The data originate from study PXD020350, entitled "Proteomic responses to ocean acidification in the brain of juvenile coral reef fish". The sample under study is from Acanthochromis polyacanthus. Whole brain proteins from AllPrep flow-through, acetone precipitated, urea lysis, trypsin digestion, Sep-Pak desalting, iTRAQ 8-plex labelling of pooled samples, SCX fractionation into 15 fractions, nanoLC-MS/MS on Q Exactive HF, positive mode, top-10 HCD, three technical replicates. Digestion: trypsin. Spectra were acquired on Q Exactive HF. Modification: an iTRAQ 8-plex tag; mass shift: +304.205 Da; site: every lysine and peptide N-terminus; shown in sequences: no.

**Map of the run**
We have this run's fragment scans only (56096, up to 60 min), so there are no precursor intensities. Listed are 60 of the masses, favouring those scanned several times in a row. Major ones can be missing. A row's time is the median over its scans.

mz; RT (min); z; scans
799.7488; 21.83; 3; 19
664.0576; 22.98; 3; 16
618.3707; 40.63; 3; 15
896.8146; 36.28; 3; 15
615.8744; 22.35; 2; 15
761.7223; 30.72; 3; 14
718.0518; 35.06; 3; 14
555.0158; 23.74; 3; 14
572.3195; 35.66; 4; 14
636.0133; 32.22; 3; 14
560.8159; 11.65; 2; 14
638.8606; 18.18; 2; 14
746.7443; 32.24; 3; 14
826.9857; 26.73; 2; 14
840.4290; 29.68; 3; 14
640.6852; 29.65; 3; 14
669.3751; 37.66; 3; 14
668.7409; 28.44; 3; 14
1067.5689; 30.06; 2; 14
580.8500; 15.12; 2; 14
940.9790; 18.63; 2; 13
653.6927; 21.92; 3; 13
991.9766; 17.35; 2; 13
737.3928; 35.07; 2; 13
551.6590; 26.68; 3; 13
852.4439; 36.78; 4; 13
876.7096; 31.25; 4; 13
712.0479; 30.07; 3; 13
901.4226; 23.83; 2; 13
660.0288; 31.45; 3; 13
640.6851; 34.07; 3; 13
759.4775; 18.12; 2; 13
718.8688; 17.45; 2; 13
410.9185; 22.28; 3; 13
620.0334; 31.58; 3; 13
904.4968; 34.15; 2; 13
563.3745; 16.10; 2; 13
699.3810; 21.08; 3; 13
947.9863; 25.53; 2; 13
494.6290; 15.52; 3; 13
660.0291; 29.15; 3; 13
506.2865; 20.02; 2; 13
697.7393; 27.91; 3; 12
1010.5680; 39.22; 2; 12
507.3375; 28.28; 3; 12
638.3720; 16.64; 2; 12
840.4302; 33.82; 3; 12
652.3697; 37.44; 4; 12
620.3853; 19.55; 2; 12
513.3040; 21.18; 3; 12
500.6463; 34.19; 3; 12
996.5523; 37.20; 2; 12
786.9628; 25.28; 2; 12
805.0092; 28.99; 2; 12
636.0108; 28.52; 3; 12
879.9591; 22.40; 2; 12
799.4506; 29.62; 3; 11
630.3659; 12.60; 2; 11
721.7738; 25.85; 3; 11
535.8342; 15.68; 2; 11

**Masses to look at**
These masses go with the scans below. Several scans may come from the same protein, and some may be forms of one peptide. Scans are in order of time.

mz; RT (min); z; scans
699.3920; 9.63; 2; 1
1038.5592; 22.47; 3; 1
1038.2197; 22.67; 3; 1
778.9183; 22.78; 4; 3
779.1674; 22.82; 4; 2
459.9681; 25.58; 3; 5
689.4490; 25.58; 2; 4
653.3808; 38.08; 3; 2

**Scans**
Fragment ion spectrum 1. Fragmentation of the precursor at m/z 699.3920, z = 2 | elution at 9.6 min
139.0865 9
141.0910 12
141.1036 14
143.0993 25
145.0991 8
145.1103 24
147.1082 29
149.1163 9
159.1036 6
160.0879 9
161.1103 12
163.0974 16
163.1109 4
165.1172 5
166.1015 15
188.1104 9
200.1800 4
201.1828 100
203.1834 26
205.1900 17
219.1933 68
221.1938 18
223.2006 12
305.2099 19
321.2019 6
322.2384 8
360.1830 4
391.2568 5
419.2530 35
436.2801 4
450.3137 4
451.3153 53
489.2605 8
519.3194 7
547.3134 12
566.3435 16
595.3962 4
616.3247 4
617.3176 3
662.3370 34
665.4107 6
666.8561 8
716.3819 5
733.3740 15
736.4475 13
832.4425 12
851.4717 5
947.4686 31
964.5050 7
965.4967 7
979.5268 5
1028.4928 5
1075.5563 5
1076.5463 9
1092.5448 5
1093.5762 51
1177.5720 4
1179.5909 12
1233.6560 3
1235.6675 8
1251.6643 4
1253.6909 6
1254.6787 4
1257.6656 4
Match: NQDAVDK (prob. 99%)
Ions assigned:
305.2099: cleaved tag
391.2568: a1
419.2530: b1
451.3153: y1
519.3194: a2
547.3134: b2
566.3435: y2
662.3370: b3
665.4107: y3
733.3740: b4
736.4475: y4
832.4425: b5
851.4717: y5
947.4686: b6
979.5268: y6

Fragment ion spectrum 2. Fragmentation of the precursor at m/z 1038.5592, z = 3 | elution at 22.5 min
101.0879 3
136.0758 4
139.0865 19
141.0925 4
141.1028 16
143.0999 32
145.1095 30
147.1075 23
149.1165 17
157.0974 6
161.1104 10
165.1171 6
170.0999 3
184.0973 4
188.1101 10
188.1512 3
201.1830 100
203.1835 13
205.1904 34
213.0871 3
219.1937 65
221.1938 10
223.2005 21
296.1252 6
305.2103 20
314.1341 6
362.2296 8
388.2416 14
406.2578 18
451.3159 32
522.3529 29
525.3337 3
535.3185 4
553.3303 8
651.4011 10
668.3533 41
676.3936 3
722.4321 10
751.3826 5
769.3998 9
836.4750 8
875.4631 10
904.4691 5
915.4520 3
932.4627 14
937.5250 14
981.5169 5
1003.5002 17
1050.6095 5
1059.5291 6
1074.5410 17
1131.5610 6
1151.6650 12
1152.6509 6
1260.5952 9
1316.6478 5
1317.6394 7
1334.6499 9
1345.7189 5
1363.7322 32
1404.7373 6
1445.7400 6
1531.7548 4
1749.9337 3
Match: TFDTYAAGEGKPDTLTNAEAK picked at isotope +1 (prob. 99%)
Ions assigned:
136.0758: Y immonium
296.1252: internal-PDT-H2O
305.2103: cleaved tag
314.1341: internal-PDT
406.2578: b1
451.3159: y1
522.3529: y2
525.3337: a2
535.3185: b2-H2O
553.3303: b2
651.4011: y3
668.3533: b3
676.3936: internal-GEGK
722.4321: y4
751.3826: b4-H2O
769.3998: b4
836.4750: y5
875.4631: b11²⁺
904.4691: a5
932.4627: b5
937.5250: y6
981.5169: b13²⁺
1003.5002: b6
1050.6095: y7
1074.5410: b7
1131.5610: b8
1151.6650: y8
1260.5952: b9
1317.6394: b10
1345.7189: y10-H2O
1363.7322: y10
1749.9337: b11

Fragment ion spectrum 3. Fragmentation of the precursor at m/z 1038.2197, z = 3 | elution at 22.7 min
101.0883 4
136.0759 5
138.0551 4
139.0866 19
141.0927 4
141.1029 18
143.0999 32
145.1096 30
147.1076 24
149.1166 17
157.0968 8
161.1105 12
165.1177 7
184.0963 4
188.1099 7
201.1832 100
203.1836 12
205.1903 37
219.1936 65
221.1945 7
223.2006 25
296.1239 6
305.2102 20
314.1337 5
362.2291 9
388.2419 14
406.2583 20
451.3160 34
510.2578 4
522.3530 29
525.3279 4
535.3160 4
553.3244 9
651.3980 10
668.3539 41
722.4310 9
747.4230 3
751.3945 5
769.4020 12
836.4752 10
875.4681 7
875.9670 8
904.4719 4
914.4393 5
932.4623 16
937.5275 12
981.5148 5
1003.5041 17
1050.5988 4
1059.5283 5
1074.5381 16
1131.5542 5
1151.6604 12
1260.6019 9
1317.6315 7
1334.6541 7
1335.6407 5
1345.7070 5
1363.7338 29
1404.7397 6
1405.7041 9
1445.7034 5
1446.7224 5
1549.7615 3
Match: TFDTYAAGEGKPDTLTNAEAK (prob. 99%)
Ions assigned:
136.0759: Y immonium
296.1239: internal-PDT-H2O
305.2102: cleaved tag
314.1337: internal-PDT
406.2583: b1
451.3160: y1
522.3530: y2
525.3279: a2
535.3160: b2-H2O
553.3244: b2
651.3980: y3
668.3539: b3
722.4310: y4
751.3945: b4-H2O
769.4020: b4
836.4752: y5
875.4681: b11²⁺
875.9670: b11²⁺ 13C
904.4719: a5
914.4393: b5-H2O
932.4623: b5
937.5275: y6
981.5148: b13²⁺
1003.5041: b6
1050.5988: y7
1074.5381: b7
1131.5542: b8
1151.6604: y8
1260.6019: b9
1317.6315: b10
1345.7070: y10-H2O
1363.7338: y10

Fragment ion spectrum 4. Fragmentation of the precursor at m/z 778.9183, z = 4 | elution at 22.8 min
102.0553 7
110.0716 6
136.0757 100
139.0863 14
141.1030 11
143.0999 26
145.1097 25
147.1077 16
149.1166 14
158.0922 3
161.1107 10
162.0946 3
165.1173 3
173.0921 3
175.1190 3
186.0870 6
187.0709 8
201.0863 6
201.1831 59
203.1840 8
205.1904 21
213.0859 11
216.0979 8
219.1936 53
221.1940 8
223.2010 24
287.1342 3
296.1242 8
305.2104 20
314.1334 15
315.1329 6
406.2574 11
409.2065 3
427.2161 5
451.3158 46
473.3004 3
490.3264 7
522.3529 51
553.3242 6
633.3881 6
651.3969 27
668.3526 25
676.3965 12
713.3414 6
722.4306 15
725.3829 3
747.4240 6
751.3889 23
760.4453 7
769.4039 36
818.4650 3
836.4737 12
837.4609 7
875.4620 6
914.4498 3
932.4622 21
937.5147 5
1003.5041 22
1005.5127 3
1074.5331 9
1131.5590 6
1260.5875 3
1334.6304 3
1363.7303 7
Same neutral mass as scan 3, in a different charge state and at about the same time. Recurring here: scan 3's b11²⁺, y1, y2, y3, y4, y5, y6 and y10.
Match: TFDTYAAGEGKPDTLTNAEAK (prob. 99%)
Ions assigned:
102.0553: E immonium
136.0757: Y immonium
158.0922: internal-NA-CO
173.0921: internal-AE-CO
186.0870: internal-NA
187.0709: internal-GE
201.0863: internal-AE
213.0859: internal-PD
216.0979: internal-TN
287.1342: internal-TNA
296.1242: internal-PDT-H2O
305.2104: cleaved tag
314.1334: internal-PDT
406.2574: b1
427.2161: internal-PDTL
451.3158: y1
490.3264: internal-GK
522.3529: y2
553.3242: b2
633.3881: y3-H2O
651.3969: y3
668.3526: b3
722.4306: y4
751.3889: b4-H2O
769.4039: b4
818.4650: y5-H2O
836.4737: y5
875.4620: b11²⁺
914.4498: b5-H2O
932.4622: b5
937.5147: y6
1003.5041: b6
1074.5331: b7
1131.5590: b8
1260.5875: b9
1363.7303: y10

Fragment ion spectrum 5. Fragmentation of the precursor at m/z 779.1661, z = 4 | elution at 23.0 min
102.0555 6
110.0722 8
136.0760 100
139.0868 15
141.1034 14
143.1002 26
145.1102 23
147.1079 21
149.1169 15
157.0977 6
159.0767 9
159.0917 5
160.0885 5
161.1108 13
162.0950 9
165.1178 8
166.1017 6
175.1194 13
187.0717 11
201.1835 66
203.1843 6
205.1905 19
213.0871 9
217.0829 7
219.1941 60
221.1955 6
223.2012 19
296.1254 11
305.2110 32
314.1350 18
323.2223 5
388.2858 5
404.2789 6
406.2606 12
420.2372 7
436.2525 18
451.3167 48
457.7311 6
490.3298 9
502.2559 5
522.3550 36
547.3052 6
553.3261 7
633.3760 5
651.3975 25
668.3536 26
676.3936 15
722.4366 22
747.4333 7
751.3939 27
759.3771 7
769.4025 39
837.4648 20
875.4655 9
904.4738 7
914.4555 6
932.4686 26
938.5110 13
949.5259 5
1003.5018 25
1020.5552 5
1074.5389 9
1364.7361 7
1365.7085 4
Against scan 4, this peptide measures about 0.99 Da heavier. Shared peaks include that scan's b5, b6, b7, b11²⁺, y1, y2, y3 and y4. Shifted by that mass: scan 4's y5 to 837.4648, y6 to 938.5110, y10 to 1364.7361.
Match: TFDTYAAGEGKPDTLTN(deam)AEAK (prob. 99%)
Ions assigned:
102.0555: E immonium
136.0760: Y immonium
159.0767: internal-GE-CO
187.0717: internal-GE
213.0871: internal-PD
217.0829: internal-DT
296.1254: internal-PDT-H2O
305.2110: cleaved tag
314.1350: internal-PDT
406.2606: b1
451.3167: y1
490.3298: internal-GK
522.3550: y2
553.3261: b2
651.3975: y3
668.3536: b3
676.3936: internal-GEGK
722.4366: y4
751.3939: b4-H2O
769.4025: b4
837.4648: y5
875.4655: b11²⁺
904.4738: a5
914.4555: b5-H2O
932.4686: b5
938.5110: y6
1003.5018: b6
1020.5552: y14²⁺
1074.5389: b7
1364.7361: y10

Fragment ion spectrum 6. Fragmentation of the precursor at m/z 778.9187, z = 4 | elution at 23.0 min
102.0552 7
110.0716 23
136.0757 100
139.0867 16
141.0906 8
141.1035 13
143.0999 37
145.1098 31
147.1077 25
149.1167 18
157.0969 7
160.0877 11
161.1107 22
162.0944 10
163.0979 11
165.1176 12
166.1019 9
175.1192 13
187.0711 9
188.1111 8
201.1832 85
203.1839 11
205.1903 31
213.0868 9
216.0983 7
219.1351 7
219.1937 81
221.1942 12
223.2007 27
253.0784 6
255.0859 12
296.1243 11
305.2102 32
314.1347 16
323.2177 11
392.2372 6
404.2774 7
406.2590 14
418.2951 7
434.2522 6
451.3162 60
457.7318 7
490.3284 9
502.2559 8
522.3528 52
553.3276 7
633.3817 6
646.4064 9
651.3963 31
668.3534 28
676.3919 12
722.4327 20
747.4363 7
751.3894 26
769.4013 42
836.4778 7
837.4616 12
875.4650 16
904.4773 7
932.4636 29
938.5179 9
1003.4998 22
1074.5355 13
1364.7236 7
The same precursor as scan 4 and at about the same time. Recurring here: scan 4's b6, b7, b11²⁺, y1, y2, y3, y4 and y5.
Match: TFDTYAAGEGKPDTLTNAEAK (prob. 99%)
Ions assigned:
102.0552: E immonium
136.0757: Y immonium
296.1243: internal-PDT-H2O
305.2102: cleaved tag
314.1347: internal-PDT
406.2590: b1
451.3162: y1
522.3528: y2
553.3276: b2
633.3817: y3-H2O
651.3963: y3
668.3534: b3
676.3919: internal-GEGK
722.4327: y4
751.3894: b4-H2O
769.4013: b4
836.4778: y5
875.4650: b11²⁺
932.4636: b5
1003.4998: b6
1074.5355: b7

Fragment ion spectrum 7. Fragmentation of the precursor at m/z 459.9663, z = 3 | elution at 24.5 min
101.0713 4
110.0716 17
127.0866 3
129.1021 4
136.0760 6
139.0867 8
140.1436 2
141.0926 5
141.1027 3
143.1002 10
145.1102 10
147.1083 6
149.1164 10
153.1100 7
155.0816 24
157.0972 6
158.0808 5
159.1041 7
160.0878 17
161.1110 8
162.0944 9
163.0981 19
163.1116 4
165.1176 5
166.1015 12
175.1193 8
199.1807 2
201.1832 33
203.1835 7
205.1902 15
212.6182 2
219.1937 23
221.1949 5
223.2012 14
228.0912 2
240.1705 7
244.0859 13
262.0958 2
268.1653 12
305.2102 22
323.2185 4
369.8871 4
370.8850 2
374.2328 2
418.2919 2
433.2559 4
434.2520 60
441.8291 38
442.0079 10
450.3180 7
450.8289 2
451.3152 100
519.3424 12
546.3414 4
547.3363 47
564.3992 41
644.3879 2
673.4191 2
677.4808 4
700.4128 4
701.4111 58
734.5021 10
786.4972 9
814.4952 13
Match: ELPGLLK (prob. 95%)
Ions assigned:
127.0866: internal-PG-CO
155.0816: internal-PG
268.1653: internal-LPG
305.2102: cleaved tag
434.2520: b1
451.3152: y1
519.3424: a2
547.3363: b2
564.3992: y2
644.3879: b3
673.4191: a4
677.4808: y3
701.4111: b4
734.5021: y4
786.4972: a5
814.4952: b5

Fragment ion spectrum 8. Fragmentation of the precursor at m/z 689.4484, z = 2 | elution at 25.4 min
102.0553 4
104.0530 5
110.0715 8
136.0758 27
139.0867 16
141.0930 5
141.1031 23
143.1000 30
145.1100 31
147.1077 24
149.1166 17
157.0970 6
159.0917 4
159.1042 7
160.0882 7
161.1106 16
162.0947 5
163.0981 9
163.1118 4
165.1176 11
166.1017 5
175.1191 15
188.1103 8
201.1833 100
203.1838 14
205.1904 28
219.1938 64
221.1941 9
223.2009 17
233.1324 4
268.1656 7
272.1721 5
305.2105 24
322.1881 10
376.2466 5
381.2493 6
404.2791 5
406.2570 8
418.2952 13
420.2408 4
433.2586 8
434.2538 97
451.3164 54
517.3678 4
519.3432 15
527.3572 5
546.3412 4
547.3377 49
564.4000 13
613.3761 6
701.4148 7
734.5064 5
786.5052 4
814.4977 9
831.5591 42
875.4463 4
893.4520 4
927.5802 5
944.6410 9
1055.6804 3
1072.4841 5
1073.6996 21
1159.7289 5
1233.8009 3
Same neutral mass as scan 7, at another charge. Shared peaks include that scan's b1, b2, b4, b5, y1, y2 and y4.
Match: ELPGLLK (prob. 95%)
Ions assigned:
102.0553: E immonium
268.1656: internal-LPG
305.2105: cleaved tag
381.2493: internal-LPGL
406.2570: a1
434.2538: b1
451.3164: y1
519.3432: a2
547.3377: b2
564.4000: y2
701.4148: b4
734.5064: y4
786.5052: a5
814.4977: b5
831.5591: y5
927.5802: b6
944.6410: y6

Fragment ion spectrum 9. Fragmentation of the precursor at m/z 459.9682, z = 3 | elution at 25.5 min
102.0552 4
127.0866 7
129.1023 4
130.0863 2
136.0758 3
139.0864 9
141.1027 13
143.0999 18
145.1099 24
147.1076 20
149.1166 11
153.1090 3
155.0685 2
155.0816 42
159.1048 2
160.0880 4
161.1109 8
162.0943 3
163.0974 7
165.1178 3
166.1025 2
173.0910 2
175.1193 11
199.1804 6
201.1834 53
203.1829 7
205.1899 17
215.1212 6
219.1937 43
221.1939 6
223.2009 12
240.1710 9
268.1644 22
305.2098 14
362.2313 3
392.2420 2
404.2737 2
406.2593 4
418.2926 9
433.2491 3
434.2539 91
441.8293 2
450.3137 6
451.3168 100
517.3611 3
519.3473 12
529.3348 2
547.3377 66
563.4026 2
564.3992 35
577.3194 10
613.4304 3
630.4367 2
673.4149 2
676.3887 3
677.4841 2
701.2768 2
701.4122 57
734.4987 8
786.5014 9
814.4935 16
Same neutral mass as scan 8, in a different charge state and at about the same time. The peaks in common include scan 8's b1, b2, b4, b5, y1, y2 and y4.
Match: ELPGLLK (prob. 95%)
Ions assigned:
102.0552: E immonium
127.0866: internal-PG-CO
155.0816: internal-PG
268.1644: internal-LPG
305.2098: cleaved tag
406.2593: a1
434.2539: b1
451.3168: y1
519.3473: a2
547.3377: b2
564.3992: y2
673.4149: a4
677.4841: y3
701.4122: b4
734.4987: y4
786.5014: a5
814.4935: b5

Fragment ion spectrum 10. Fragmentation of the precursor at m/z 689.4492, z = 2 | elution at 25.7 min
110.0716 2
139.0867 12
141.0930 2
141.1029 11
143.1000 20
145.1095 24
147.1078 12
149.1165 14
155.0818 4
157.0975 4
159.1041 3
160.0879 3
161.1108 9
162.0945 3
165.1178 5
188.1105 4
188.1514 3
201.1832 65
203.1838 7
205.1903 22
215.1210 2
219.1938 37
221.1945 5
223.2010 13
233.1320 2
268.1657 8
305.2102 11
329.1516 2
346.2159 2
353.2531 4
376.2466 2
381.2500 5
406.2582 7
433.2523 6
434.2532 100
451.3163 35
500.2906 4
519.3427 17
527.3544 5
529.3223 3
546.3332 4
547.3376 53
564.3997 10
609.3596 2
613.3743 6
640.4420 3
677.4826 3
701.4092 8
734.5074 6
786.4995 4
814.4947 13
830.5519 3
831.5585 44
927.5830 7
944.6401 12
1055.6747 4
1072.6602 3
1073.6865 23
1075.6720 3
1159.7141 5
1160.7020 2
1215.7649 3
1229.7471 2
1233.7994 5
The same neutral mass as scan 9, at another charge and at about the same time. Recurring here: scan 9's b1, b2, b4, b5, y1, y2, y3 and y4.
Match: ELPGLLK (prob. 95%)
Ions assigned:
155.0818: internal-PG
268.1657: internal-LPG
305.2102: cleaved tag
381.2500: internal-LPGL
406.2582: a1
434.2532: b1
451.3163: y1
519.3427: a2
529.3223: b2-H2O
547.3376: b2
564.3997: y2
677.4826: y3
701.4092: b4
734.5074: y4
786.4995: a5
814.4947: b5
831.5585: y5
927.5830: b6
944.6401: y6

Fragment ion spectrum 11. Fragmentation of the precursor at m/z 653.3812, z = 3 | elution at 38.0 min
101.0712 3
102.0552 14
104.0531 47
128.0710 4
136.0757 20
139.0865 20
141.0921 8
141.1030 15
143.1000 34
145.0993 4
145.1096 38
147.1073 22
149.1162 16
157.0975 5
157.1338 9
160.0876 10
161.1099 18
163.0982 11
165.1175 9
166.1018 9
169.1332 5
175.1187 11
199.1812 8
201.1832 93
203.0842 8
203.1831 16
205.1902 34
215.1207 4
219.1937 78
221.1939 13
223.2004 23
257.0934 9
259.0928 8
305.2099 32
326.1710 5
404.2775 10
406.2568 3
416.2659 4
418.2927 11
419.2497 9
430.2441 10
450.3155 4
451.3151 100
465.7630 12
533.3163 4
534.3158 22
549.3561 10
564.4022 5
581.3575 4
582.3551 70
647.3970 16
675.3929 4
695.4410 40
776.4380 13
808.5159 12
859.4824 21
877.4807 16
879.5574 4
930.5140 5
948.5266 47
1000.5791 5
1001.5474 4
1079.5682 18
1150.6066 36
Match: TQLETAMAILMK (prob. 99%)
Ions assigned:
101.0712: Q immonium
102.0552: E immonium
104.0531: M immonium
305.2099: cleaved tag
406.2568: b1
451.3151: y1
534.3158: b2
582.3551: y2
647.3970: b3
695.4410: y3
776.4380: b4
808.5159: y4
859.4824: b5-H2O
877.4807: b5
879.5574: y5
930.5140: b6-H2O
948.5266: b6
1079.5682: b7
1150.6066: b8

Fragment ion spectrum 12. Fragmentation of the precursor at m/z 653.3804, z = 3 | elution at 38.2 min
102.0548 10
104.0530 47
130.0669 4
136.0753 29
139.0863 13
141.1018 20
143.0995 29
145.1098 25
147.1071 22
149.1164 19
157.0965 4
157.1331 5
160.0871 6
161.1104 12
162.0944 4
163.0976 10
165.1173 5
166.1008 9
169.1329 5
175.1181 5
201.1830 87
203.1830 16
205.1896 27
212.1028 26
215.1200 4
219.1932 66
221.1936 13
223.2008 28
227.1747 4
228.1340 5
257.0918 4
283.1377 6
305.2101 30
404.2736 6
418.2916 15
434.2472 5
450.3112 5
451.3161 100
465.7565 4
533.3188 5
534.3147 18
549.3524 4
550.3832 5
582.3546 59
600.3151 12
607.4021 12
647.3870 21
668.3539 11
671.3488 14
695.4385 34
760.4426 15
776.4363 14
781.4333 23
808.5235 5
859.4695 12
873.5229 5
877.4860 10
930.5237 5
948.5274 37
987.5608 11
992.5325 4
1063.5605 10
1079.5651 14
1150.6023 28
Same precursor as scan 11 and at about the same time. The peaks in common include scan 11's b5, b6, b7, b8, y1, y2, y3 and y4.
Match: TQLETAMAILMK (prob. 99%)
Ions assigned:
102.0548: E immonium
104.0530: M immonium
305.2101: cleaved tag
451.3161: y1
534.3147: b2
582.3546: y2
695.4385: y3
776.4363: b4
808.5235: y4
859.4695: b5-H2O
877.4860: b5
930.5237: b6-H2O
948.5274: b6
1079.5651: b7
1150.6023: b8

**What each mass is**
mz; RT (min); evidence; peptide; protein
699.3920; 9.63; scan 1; NQDAVDK; S100 calcium binding protein P (A0A3Q1F9M8)
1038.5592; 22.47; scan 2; TFDTYAAGEGKPDTLTNAEAK picked at isotope +1; S100 calcium binding protein P (A0A3Q1F9M8)
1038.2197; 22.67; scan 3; TFDTYAAGEGKPDTLTNAEAK; S100 calcium binding protein P (A0A3Q1F9M8)
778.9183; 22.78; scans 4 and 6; TFDTYAAGEGKPDTLTNAEAK; S100 calcium binding protein P (A0A3Q1F9M8)
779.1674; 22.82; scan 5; TFDTYAAGEGKPDTLTN(deam)AEAK; S100 calcium binding protein P (A0A3Q1F9M8)
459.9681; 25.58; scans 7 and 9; ELPGLLK; S100 calcium binding protein P (A0A3Q1F9M8)
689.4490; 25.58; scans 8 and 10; ELPGLLK; S100 calcium binding protein P (A0A3Q1F9M8)
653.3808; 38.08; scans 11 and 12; TQLETAMAILMK; S100 calcium binding protein P (A0A3Q1F9M8)

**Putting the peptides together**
- Scans 1, 2, 3, 4, 5, 6, 7, 8, 9, 10, 11 and 12: 4 peptides of S100 calcium binding protein P (A0A3Q1F9M8). These scans cover residues 2-34, 40-46 and 50-56 of its 91 residues.